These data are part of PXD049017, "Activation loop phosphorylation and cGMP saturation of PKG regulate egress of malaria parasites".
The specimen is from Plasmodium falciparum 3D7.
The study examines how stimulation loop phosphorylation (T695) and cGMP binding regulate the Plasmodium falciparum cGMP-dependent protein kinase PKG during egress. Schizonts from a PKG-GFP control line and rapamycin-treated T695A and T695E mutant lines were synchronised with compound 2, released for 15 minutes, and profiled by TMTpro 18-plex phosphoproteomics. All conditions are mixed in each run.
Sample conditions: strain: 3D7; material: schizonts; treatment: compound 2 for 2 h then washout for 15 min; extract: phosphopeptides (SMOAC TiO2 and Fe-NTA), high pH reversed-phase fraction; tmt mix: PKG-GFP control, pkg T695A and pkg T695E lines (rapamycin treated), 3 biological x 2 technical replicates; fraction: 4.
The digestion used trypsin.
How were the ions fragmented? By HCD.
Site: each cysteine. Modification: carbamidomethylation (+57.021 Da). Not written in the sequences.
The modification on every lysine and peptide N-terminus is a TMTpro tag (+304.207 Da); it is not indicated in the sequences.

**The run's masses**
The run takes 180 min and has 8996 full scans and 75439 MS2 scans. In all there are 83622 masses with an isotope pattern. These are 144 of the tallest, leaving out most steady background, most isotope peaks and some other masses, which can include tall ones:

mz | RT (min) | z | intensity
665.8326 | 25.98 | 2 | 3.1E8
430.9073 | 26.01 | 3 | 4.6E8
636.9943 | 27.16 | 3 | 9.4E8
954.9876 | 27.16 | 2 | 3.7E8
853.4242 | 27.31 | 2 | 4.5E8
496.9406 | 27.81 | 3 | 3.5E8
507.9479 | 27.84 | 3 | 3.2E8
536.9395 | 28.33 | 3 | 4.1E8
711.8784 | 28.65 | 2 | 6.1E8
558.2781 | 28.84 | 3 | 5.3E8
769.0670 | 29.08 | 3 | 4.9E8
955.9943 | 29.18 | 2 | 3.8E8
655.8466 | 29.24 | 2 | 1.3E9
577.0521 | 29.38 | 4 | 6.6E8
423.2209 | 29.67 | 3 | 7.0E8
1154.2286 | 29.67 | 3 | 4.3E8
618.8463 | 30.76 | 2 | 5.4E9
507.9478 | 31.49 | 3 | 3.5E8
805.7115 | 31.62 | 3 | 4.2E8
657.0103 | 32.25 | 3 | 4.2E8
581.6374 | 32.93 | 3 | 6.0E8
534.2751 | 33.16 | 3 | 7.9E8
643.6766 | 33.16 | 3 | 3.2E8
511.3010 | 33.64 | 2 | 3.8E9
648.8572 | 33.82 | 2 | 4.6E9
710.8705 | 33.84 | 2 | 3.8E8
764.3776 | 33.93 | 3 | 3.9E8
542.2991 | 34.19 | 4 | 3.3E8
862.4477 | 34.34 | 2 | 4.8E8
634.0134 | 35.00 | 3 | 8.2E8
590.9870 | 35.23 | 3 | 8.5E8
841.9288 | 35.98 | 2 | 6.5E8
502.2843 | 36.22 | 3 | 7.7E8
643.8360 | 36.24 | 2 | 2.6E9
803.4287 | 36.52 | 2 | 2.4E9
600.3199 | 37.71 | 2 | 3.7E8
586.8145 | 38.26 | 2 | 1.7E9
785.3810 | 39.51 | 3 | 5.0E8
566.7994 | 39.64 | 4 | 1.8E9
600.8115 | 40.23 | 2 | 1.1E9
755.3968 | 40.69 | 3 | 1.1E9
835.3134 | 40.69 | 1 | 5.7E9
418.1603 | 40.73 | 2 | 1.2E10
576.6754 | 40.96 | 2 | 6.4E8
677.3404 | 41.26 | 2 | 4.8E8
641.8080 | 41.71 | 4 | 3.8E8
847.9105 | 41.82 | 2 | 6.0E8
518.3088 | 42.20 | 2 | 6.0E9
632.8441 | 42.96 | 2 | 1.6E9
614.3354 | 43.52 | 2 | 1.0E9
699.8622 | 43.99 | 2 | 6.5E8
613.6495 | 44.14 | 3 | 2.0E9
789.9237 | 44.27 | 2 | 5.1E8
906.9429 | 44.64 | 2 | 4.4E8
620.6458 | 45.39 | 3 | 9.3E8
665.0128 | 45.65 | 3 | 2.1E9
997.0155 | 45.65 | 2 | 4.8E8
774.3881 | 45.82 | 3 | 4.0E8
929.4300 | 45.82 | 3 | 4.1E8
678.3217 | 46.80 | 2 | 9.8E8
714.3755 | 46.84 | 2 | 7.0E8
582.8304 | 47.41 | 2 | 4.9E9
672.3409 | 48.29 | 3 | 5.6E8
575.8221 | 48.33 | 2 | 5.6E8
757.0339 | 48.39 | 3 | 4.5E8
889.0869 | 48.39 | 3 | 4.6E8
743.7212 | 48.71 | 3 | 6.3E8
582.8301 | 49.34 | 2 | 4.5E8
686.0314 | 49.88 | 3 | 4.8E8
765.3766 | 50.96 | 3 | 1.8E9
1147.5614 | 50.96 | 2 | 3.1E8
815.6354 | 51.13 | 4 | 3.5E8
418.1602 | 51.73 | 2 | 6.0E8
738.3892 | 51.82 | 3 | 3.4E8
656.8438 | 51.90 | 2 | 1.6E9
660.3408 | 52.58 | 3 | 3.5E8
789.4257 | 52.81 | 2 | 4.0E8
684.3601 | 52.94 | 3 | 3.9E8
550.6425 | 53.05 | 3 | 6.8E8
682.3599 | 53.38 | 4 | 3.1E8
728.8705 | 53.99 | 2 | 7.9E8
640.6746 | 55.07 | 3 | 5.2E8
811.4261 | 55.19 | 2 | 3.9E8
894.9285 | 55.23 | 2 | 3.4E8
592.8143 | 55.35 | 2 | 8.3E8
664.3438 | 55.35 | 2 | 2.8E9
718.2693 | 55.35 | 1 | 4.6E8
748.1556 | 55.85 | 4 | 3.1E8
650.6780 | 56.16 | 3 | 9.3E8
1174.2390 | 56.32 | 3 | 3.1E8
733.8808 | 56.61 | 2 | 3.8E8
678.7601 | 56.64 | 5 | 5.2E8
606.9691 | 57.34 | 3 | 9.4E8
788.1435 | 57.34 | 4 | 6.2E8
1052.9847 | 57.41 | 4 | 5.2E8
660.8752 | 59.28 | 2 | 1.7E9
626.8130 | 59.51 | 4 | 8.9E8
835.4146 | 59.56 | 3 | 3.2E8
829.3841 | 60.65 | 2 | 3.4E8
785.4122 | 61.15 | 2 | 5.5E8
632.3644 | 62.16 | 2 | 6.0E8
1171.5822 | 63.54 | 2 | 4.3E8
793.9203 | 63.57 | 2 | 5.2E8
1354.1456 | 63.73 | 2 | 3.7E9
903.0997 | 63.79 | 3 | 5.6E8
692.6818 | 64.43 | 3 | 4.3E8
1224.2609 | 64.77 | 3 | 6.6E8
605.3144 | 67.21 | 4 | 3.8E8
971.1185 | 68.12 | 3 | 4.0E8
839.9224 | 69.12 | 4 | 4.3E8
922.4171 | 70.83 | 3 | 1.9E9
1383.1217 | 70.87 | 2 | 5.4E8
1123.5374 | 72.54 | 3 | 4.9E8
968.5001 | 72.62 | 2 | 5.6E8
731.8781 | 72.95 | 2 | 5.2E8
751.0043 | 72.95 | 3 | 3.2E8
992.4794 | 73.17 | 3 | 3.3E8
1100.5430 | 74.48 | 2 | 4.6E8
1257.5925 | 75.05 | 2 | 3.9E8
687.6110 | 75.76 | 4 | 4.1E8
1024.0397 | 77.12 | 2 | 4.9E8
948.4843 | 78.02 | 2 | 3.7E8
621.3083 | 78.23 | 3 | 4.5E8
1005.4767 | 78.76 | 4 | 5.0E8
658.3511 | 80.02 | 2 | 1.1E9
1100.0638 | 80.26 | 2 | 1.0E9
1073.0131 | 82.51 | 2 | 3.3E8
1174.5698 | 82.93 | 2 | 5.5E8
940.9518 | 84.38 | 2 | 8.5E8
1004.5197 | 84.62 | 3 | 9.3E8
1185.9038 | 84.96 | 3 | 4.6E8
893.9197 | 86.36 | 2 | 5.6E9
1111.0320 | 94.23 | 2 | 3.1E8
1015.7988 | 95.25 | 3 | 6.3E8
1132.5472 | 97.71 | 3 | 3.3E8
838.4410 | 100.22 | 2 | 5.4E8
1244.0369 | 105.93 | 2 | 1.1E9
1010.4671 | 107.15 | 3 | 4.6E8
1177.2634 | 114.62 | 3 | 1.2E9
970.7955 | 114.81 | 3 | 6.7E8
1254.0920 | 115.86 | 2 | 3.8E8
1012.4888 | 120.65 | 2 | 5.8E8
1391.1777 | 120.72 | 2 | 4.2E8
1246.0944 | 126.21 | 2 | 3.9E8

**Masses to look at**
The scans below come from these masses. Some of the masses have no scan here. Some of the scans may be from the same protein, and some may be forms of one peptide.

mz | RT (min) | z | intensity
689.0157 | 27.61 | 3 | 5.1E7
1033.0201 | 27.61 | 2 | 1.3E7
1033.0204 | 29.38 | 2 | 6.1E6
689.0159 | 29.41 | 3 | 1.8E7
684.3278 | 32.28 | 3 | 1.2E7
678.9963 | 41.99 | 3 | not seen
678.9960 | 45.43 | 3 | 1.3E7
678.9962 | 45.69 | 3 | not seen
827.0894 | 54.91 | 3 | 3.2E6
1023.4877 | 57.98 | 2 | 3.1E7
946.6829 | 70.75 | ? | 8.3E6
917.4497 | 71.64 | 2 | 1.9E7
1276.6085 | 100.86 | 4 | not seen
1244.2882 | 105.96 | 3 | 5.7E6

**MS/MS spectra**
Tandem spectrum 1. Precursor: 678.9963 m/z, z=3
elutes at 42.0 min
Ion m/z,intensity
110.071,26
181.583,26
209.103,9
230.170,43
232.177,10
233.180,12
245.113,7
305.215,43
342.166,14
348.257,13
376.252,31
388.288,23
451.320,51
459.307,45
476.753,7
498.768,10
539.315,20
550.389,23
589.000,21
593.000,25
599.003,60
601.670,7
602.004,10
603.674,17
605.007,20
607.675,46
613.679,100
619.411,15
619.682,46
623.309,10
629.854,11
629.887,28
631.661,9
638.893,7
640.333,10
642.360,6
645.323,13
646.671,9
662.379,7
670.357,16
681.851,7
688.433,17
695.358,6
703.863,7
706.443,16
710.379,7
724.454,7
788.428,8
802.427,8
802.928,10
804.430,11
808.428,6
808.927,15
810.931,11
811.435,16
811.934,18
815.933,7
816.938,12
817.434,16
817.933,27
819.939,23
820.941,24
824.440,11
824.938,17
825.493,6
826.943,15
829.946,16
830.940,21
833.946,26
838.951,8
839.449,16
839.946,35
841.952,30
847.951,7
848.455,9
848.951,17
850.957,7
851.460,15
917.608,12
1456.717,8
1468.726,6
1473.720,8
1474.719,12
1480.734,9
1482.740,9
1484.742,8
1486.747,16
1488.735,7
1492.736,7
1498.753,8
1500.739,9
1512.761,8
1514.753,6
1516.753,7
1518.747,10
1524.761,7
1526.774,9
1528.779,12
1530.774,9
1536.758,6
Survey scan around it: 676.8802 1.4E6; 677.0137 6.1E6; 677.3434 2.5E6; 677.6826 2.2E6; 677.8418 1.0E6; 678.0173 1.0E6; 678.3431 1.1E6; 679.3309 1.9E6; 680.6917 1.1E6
First choice: AYMTS(ph)RHSS(ph)VK
Estimated probability: 0.60
Lower-ranked matches: AYMT(ph)SRHSS(ph)VK [0.20]; AYMTS(ph)RHS(ph)SVK [0.05]
Localization is not certain.
From: Protein CINCH (PF3D7_0407800, Q9U0K8)
Assigned peaks for the leading candidate:
110.071	immonium H
305.215	tag ion
348.257	a1
376.252	b1
451.320	y1
498.768	b6-H3PO4^2+
539.315	b2
550.389	y2
619.411	y3-H3PO4
642.360	a3
670.357	b3
706.443	y4-H3PO4

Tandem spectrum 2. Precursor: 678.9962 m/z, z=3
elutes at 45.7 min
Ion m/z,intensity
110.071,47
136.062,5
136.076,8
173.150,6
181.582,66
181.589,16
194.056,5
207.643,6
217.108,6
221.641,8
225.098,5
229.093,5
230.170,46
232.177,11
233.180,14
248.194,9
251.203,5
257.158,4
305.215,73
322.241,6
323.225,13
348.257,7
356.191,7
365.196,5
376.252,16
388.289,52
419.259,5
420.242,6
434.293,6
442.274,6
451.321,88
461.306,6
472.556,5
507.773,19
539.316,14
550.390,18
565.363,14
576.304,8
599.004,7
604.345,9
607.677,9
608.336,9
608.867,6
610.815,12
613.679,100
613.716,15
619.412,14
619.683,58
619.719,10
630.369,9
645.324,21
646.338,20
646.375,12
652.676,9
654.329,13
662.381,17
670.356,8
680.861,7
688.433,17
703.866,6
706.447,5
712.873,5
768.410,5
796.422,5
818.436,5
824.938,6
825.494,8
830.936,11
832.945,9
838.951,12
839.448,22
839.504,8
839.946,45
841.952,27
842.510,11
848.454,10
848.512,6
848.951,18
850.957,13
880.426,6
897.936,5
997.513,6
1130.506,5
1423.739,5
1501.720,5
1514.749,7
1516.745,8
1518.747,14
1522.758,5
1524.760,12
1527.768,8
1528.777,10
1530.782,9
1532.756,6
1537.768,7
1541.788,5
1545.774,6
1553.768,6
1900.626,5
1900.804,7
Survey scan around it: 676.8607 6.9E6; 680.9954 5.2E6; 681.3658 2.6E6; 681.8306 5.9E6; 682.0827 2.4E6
First choice: AYMTSRHS(ph)S(ph)VK
Estimated probability: 0.98
From: Protein CINCH (PF3D7_0407800, Q9U0K8)
Assigned peaks:
110.071	immonium H
136.076	immonium Y
305.215	tag ion
348.257	a1
376.252	b1
434.293	y1-NH3
451.321	y1
507.773	b6^2+
539.316	b2
550.390	y2
576.304	b7^2+
610.815	b8-H3PO4^2+
619.412	y3-H3PO4
646.338	p-H3PO4^3+
670.356	b3
997.513	b6-NH3

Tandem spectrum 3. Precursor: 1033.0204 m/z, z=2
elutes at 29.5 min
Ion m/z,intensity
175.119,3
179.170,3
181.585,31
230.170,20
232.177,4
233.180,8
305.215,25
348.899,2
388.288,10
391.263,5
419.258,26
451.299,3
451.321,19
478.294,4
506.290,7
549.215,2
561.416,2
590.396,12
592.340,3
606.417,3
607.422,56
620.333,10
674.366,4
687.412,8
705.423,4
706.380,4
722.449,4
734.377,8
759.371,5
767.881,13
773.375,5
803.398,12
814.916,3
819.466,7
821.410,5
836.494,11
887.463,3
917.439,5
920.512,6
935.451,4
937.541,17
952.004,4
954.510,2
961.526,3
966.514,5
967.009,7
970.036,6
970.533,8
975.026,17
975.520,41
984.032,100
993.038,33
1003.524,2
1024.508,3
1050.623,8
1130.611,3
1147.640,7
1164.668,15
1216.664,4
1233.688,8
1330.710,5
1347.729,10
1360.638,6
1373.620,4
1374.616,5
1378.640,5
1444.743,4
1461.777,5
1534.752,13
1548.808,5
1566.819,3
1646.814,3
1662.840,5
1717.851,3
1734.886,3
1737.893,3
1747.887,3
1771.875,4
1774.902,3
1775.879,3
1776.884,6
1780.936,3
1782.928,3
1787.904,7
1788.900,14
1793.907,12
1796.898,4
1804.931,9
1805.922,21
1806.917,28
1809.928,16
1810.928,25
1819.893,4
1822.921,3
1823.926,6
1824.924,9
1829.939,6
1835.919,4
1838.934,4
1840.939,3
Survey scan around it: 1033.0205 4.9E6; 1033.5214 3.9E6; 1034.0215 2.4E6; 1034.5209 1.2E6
First choice: NSNNS(ph)NLTNDRK
Estimated probability: 0.99
From: Protein CINCH (PF3D7_0407800, Q9U0K8)
Assigned peaks:
305.215	tag ion
391.263	a1
419.258	b1
451.321	y1
478.294	a2
506.290	b2
590.396	y2-NH3
592.340	a3
607.422	y2
620.333	b3
674.366	y9-H3PO4^2+
705.423	y3-NH3
706.380	a4
722.449	y3
734.377	b4
803.398	b5-H3PO4
819.466	y4-NH3
836.494	y4
917.439	b6-H3PO4
920.512	y5-NH3
937.541	y5
984.032	p-H3PO4^2+
1024.508	p-NH3^2+
1050.623	y6
1147.640	y7-NH3
1164.668	y7
1233.688	y8-H3PO4
1347.729	y9-H3PO4
1360.638	b10-H3PO4
1461.777	y10-H3PO4
1548.808	y11-H3PO4

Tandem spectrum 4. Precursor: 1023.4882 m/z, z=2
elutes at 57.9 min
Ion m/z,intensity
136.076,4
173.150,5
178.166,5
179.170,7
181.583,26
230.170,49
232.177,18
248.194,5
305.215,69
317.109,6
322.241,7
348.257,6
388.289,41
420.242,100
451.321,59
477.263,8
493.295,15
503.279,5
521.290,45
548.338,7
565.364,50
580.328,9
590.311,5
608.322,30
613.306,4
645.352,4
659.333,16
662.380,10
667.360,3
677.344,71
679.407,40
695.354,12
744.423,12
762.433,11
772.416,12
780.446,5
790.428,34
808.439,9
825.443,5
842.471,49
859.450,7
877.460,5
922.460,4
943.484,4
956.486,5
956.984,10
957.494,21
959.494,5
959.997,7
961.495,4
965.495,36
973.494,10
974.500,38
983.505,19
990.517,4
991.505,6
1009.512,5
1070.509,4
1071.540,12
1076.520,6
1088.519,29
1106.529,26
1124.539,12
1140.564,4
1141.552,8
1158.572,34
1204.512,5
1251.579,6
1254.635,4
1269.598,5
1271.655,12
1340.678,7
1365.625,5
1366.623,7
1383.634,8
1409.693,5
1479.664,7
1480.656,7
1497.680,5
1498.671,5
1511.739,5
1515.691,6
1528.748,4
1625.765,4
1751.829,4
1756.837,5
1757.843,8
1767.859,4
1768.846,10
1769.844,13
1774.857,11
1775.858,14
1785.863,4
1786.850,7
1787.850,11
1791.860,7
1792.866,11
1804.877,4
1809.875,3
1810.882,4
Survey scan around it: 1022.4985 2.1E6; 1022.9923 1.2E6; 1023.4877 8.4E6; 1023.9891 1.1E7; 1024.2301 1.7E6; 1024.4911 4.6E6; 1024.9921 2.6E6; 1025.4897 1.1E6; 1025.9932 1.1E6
First choice: DTSS(ph)ISNDYNNK
Estimated probability: 0.75
Lower-ranked matches: DTSSIS(ph)NDYNNK [0.25]
Localization is not certain.
From: Protein CINCH (PF3D7_0407800, Q9U0K8)
Assigned peaks for the leading candidate:
136.076	immonium Y
305.215	tag ion
317.109	int SND
420.242	b1
451.321	y1
493.295	a2
503.279	b2-H2O
521.290	b2
548.338	y2-NH3
565.364	y2
580.328	a3
590.311	b3-H2O
608.322	b3
662.380	y3-NH3
677.344	b4-H3PO4
679.407	y3
790.428	b5-H3PO4
825.443	y4-NH3
842.471	y4
877.460	b6-H3PO4
957.494	y5
974.500	p-H3PO4^2+
991.505	b7-H3PO4
1071.540	y6
1106.529	b8-H3PO4
1140.564	y7-H2O
1141.552	y7-NH3
1158.572	y7
1204.512	b8
1254.635	y8-NH3
1269.598	b9-H3PO4
1271.655	y8
1340.678	y9-H3PO4
1383.634	b10-H3PO4
1497.680	b11-H3PO4
1498.671	b11-H3PO4 isotope
1528.748	y11-H3PO4

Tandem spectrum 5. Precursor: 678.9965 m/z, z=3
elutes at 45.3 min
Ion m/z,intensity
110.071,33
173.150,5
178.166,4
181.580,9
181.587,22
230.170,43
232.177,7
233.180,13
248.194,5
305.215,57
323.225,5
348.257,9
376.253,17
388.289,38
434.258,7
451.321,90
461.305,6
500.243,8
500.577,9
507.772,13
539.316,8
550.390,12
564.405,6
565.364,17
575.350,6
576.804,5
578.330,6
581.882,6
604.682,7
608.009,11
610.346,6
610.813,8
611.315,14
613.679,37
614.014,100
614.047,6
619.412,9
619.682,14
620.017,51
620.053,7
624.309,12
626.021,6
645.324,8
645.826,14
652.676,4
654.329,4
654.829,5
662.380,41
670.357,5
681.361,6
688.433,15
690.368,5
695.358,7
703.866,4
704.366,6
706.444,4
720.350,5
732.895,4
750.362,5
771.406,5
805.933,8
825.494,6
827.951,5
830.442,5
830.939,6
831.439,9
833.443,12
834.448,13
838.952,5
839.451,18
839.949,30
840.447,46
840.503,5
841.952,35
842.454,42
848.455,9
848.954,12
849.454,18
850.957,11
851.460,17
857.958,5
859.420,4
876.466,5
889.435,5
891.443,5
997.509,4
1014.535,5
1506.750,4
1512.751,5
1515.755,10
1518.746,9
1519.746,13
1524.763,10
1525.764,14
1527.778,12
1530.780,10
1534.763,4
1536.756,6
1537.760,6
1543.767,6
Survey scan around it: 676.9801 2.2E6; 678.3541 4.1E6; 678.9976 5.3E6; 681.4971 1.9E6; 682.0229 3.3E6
Same precursor as scan 2 and at about the same time. Shared peaks include that scan's b1, b2, b3, b6^2+, y1 and y2.
First choice: AYMTSRHS(ph)S(ph)VK
Estimated probability: 0.98
From: Protein CINCH (PF3D7_0407800, Q9U0K8)
Assigned peaks:
110.071	immonium H
305.215	tag ion
348.257	a1
376.253	b1
451.321	y1
507.772	b6^2+
539.316	b2
550.390	y2
610.813	b8-H3PO4^2+
619.412	y3-H3PO4
670.357	b3
771.406	b4
997.509	b6-NH3
1014.535	b6

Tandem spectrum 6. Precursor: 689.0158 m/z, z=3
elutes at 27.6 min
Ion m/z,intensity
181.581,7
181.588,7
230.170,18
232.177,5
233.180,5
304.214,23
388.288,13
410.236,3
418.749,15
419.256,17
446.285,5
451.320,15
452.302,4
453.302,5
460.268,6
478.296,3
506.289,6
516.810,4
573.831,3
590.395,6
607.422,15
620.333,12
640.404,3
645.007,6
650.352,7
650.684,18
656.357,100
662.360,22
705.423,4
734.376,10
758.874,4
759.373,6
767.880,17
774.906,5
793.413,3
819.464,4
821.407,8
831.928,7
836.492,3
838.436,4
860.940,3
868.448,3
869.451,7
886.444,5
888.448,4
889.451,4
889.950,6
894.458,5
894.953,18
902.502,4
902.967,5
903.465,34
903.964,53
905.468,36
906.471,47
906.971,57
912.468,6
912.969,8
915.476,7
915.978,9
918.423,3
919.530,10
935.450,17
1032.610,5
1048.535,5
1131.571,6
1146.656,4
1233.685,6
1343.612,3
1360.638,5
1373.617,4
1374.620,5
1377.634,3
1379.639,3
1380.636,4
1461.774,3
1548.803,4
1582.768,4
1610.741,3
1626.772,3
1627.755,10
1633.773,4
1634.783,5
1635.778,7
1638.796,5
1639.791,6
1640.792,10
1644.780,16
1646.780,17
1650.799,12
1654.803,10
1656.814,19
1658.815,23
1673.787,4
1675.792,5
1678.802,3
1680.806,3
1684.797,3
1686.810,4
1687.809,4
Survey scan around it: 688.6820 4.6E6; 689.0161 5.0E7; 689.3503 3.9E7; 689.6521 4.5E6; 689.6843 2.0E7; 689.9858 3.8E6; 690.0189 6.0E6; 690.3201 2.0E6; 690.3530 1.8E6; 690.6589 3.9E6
Same neutral mass as scan 3, at another charge, but 2 min earlier. A modification may sit on another residue here, which would move the fragments between the two sites. Recurring here: that scan's b1, b2, b3, b4, y1, y2 and y4.
First choice: NSNNSNLT(ph)NDRK
Estimated probability: 0.99
From: Protein CINCH (PF3D7_0407800, Q9U0K8)
Assigned peaks:
304.214	y2^2+
410.236	y4-NH3^2+
418.749	y4^2+
419.256	b1
451.320	y1
460.268	y5-H3PO4^2+
478.296	a2
506.289	b2
516.810	y6-H3PO4^2+
573.831	y7-H3PO4^2+
590.395	y2-NH3
607.422	y2
620.333	b3
656.357	p-H3PO4^3+
705.423	y3-NH3
734.376	b4
758.874	b11-H3PO4^2+
759.373	b11-H3PO4^2+ isotope
774.906	y11-H3PO4^2+
793.413	a5
819.464	y4-NH3
821.407	b5
836.492	y4
918.423	b6-NH3
919.530	y5-H3PO4
935.450	b6
1032.610	y6-H3PO4
1048.535	b7
1131.571	b8-H3PO4
1146.656	y7-H3PO4
1233.685	y8-H3PO4
1360.638	b10-H3PO4
1461.774	y10-H3PO4
1548.803	y11-H3PO4
1646.780	y11

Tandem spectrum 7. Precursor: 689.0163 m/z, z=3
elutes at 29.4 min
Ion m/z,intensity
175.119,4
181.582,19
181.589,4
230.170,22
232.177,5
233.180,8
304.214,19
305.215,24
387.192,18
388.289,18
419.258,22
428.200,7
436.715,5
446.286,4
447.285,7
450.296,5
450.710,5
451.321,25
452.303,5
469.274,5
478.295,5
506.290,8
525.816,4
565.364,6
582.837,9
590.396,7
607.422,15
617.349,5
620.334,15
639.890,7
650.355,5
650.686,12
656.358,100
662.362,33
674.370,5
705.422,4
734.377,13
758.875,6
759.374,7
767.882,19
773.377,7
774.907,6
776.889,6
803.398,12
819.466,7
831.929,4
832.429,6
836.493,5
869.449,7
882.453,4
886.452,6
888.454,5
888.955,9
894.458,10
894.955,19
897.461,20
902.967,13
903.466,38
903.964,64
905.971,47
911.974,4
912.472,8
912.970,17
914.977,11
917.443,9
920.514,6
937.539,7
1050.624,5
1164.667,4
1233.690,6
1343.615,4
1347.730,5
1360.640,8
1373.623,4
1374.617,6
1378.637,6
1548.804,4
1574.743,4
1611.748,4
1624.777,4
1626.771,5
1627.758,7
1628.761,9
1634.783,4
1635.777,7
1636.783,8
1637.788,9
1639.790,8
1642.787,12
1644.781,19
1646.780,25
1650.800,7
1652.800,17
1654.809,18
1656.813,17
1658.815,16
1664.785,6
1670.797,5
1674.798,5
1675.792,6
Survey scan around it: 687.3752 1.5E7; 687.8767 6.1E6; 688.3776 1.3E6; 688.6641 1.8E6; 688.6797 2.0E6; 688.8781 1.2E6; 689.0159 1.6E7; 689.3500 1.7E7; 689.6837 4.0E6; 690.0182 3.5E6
The same neutral mass as scan 3, in a different charge state and at about the same time. Shared peaks include scan 3's b3, b4, y1, y2, y4, y5, y6 and y7.
First choice: NSNNS(ph)NLTNDRK
Estimated probability: 0.99
From: Protein CINCH (PF3D7_0407800, Q9U0K8)
Assigned peaks:
304.214	y2^2+
305.215	tag ion
419.258	b1
451.321	y1
469.274	y5^2+
478.295	a2
506.290	b2
525.816	y6^2+
582.837	y7^2+
590.396	y2-NH3
607.422	y2
617.349	y8-H3PO4^2+
620.334	b3
656.358	p-H3PO4^3+
674.370	y9-H3PO4^2+
705.422	y3-NH3
734.377	b4
758.875	b11-H3PO4^2+
759.374	b11-H3PO4^2+ isotope
774.907	y11-H3PO4^2+
803.398	b5-H3PO4
819.466	y4-NH3
836.493	y4
917.443	b6-H3PO4
920.514	y5-NH3
937.539	y5
1050.624	y6
1164.667	y7
1233.690	y8-H3PO4
1347.730	y9-H3PO4
1360.640	b10-H3PO4
1548.804	y11-H3PO4
1628.761	y11-H2O
1646.780	y11

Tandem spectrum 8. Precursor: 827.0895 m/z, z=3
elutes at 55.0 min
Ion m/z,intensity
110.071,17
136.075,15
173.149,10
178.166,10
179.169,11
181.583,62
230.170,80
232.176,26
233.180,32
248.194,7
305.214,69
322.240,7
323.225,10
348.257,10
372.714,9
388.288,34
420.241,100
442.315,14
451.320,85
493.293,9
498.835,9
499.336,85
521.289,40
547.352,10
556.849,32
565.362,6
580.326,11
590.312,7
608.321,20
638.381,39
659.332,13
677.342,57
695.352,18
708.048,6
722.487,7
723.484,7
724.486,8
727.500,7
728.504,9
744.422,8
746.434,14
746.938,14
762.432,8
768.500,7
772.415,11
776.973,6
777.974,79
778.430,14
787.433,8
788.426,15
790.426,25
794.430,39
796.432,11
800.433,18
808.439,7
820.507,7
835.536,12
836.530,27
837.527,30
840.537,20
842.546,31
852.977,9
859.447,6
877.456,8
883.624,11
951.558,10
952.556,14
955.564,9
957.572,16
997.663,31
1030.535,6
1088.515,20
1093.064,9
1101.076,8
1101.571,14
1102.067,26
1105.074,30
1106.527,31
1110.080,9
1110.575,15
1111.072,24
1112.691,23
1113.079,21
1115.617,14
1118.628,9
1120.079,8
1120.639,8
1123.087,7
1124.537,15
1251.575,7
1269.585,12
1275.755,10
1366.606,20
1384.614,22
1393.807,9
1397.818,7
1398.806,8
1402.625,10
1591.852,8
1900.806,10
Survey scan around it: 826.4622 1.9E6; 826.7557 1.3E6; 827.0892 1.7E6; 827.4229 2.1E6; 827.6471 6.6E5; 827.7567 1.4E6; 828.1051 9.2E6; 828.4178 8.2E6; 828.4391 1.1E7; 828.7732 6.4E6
First choice: DTSSISNDY(ph)N(deam)NKK
Estimated probability: 0.90
From: Protein CINCH (PF3D7_0407800, Q9U0K8)
Assigned peaks:
136.075	immonium Y
305.214	tag ion
420.241	b1
442.315	y2^2+
451.320	y1
493.293	a2
499.336	y3^2+
521.289	b2
556.849	y4^2+
580.326	a3
590.312	b3-H2O
608.321	b3
677.342	b4-H2O
695.352	b4
790.426	b5-H2O
794.430	p-H3PO4^3+
808.439	b5
877.456	b6-H2O
883.624	y2
997.663	y3
1106.527	b8-H2O
1112.691	y4
1124.537	b8

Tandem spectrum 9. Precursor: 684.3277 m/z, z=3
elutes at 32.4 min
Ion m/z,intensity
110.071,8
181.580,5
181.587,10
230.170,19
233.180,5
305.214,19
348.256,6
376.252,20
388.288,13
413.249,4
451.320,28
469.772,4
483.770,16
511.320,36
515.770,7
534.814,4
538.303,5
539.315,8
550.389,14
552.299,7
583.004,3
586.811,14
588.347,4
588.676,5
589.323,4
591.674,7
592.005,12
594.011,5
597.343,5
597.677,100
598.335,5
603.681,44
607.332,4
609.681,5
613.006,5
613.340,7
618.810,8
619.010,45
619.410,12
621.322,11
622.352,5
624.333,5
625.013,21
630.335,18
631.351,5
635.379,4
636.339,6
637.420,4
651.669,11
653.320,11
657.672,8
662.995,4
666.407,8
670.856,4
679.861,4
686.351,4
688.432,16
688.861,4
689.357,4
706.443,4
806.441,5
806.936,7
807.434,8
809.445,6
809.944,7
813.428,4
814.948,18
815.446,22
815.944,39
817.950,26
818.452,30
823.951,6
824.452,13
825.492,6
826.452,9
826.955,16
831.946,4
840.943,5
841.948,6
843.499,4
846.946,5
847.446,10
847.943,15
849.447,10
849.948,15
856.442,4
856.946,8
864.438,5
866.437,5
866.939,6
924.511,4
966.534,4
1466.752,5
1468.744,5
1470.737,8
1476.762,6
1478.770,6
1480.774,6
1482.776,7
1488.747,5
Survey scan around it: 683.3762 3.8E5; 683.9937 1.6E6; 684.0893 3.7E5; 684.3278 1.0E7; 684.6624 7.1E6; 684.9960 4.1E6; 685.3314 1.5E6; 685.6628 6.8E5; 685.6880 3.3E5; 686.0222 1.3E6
Compared with scan 5, this peptide measures about 15.99 Da heavier. The peaks in common include that scan's b1, b2, y1 and y2. Moved by the same mass: that scan's b3 to 686.351.
First choice: AYM(ox)TS(ph)RHSS(ph)VK
Estimated probability: 0.60
Lower-ranked matches: AYM(ox)T(ph)SRHSS(ph)VK [0.30]
Localization is not certain.
From: Protein CINCH (PF3D7_0407800, Q9U0K8)
Assigned peaks for the leading candidate:
110.071	immonium H
305.214	tag ion
348.256	a1
376.252	b1
451.320	y1
511.320	a2
539.315	b2
550.389	y2
618.810	b8-H3PO4^2+
619.410	y3-H3PO4
622.352	b3-CH4SO
651.669	p-H3PO4^3+
662.995	p-CH4SO^3+
686.351	b3
706.443	y4-H3PO4
843.499	y5-H3PO4

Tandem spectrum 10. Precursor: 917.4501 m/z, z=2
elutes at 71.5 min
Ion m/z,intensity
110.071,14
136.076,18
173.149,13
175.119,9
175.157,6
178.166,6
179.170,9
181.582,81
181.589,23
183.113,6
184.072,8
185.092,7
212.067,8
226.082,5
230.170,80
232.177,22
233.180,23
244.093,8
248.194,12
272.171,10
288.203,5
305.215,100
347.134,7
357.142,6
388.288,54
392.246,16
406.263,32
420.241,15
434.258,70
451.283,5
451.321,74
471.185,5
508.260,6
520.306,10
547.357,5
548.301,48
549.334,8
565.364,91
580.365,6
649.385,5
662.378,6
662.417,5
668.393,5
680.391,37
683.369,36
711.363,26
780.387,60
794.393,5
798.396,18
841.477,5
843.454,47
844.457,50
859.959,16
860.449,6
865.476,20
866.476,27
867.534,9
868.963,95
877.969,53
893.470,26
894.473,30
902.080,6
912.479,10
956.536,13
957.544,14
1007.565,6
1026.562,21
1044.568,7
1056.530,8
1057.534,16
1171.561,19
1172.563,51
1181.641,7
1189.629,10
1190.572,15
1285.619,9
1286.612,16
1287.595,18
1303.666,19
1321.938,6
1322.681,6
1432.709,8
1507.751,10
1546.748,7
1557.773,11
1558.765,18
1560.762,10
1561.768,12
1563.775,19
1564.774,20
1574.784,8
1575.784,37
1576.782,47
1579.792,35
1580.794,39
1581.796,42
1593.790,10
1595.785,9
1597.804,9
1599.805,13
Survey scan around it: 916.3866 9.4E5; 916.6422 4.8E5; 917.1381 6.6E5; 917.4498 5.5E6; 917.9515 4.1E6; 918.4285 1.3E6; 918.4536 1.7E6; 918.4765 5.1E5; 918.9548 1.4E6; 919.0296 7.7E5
First choice: ENYS(ph)IYDNK
Estimated probability: 0.99
From: Protein CINCH (PF3D7_0407800, Q9U0K8)
Assigned peaks:
136.076	immonium Y
305.215	tag ion
406.263	a1
434.258	b1
451.321	y1
520.306	a2
547.357	y2-H2O
548.301	b2
565.364	y2
662.378	y3-H2O
680.391	y3
683.369	a3
711.363	b3
780.387	b4-H3PO4
843.454	y4
844.457	y4 isotope
893.470	b5-H3PO4
956.536	y5
957.544	y5 isotope
1056.530	b6-H3PO4
1171.561	b7-H3PO4
1286.612	y7

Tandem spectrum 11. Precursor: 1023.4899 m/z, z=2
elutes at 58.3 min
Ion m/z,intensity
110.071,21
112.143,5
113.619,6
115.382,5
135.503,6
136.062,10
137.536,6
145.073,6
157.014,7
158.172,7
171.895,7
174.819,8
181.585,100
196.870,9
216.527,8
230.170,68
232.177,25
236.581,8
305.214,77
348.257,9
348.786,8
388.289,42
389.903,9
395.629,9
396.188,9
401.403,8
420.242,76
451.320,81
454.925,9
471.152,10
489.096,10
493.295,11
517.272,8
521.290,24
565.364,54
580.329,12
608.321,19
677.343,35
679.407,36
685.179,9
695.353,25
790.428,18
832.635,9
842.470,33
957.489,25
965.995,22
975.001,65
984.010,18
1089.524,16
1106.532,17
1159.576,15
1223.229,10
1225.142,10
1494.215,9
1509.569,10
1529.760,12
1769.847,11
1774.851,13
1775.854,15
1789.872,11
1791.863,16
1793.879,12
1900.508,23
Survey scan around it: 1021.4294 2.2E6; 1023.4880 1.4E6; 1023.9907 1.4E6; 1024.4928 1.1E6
Against scan 8, the neutral mass is about 433.28 Da lighter. The peaks in common include scan 8's b1, b2, b3, b4 and y1. Moved by the same mass: that scan's y4 to 679.407 (y3 here).
First choice: DTSSIS(ph)NDYNNK
Estimated probability: 0.90
Lower-ranked matches: DTSS(ph)ISNDYNNK [0.05]
Localization is not certain.
From: Protein CINCH (PF3D7_0407800, Q9U0K8)
Assigned peaks for the leading candidate:
305.214	tag ion
420.242	b1
451.320	y1
493.295	a2
521.290	b2
565.364	y2
580.329	a3
608.321	b3
677.343	b4-H2O
679.407	y3
695.353	b4
790.428	b5-H2O
842.470	y4
957.489	y5
1106.532	b8-H3PO4

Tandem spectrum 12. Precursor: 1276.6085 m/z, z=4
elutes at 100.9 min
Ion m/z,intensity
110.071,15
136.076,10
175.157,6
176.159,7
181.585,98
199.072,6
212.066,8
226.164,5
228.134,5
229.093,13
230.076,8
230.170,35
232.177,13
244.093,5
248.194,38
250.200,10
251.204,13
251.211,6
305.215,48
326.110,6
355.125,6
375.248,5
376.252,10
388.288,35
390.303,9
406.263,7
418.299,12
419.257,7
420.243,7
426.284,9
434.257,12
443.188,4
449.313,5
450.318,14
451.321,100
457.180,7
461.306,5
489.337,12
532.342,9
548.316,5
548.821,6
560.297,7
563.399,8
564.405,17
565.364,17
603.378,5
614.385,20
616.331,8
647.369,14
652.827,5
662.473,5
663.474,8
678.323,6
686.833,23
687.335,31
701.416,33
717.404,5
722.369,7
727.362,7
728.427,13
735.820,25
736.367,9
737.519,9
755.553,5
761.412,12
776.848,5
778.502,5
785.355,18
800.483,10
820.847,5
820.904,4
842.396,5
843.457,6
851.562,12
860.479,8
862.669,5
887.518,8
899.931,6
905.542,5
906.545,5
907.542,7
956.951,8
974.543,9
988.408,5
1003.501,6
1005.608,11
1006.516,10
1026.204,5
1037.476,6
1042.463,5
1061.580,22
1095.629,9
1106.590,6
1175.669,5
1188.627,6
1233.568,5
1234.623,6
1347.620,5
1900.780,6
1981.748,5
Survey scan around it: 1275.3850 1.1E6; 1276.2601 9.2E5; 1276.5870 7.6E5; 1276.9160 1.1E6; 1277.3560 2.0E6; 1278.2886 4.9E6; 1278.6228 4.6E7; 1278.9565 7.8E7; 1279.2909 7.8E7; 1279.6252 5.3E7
First choice: INDNVNNVNDDHQNVVENT(ph)EGDKDNNLFEVYDYNK
Estimated probability: 0.90
From: Protein CINCH (PF3D7_0407800, Q9U0K8)
Assigned peaks:
110.071	immonium H
136.076	immonium Y
226.164	y1^2+
305.215	tag ion
390.303	a1
418.299	b1
443.188	int NDNV
451.321	y1
532.342	b2
565.364	y2
647.369	b3
728.427	y3
761.412	b4
843.457	y4
860.479	b5
1006.516	y5
1234.623	y7

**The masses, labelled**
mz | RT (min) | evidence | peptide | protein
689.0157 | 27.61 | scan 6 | NSNNSNLT(ph)NDRK | Protein CINCH (Q9U0K8)
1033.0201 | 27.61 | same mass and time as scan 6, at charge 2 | NSNNSNLT(ph)NDRK | Protein CINCH (Q9U0K8)
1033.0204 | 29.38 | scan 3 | NSNNS(ph)NLTNDRK | Protein CINCH (Q9U0K8)
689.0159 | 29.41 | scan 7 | NSNNS(ph)NLTNDRK | Protein CINCH (Q9U0K8)
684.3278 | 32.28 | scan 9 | AYM(ox)TS(ph)RHSS(ph)VK (site uncertain) | Protein CINCH (Q9U0K8)
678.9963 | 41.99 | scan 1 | AYMTS(ph)RHSS(ph)VK (site uncertain) | Protein CINCH (Q9U0K8)
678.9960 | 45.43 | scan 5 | AYMTSRHS(ph)S(ph)VK | Protein CINCH (Q9U0K8)
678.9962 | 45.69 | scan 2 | AYMTSRHS(ph)S(ph)VK | Protein CINCH (Q9U0K8)
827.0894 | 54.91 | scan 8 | DTSSISNDY(ph)N(deam)NKK | Protein CINCH (Q9U0K8)
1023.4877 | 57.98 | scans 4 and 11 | DTSSIS(ph)NDYNNK (site uncertain) | Protein CINCH (Q9U0K8)
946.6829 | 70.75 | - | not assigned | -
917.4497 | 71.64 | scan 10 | ENYS(ph)IYDNK | Protein CINCH (Q9U0K8)
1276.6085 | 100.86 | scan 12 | INDNVNNVNDDHQNVVENT(ph)EGDKDNNLFEVYDYNK | Protein CINCH (Q9U0K8)
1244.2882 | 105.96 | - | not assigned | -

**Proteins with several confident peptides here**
- Scans 1, 2, 3, 4, 5, 6, 7, 8, 9, 10, 11 and 12: 6 peptides of Protein CINCH (PF3D7_0407800, Q9U0K8). These scans cover residues 261-273, 363-373, 459-493, 518-526 and 552-563 of its 1960 residues.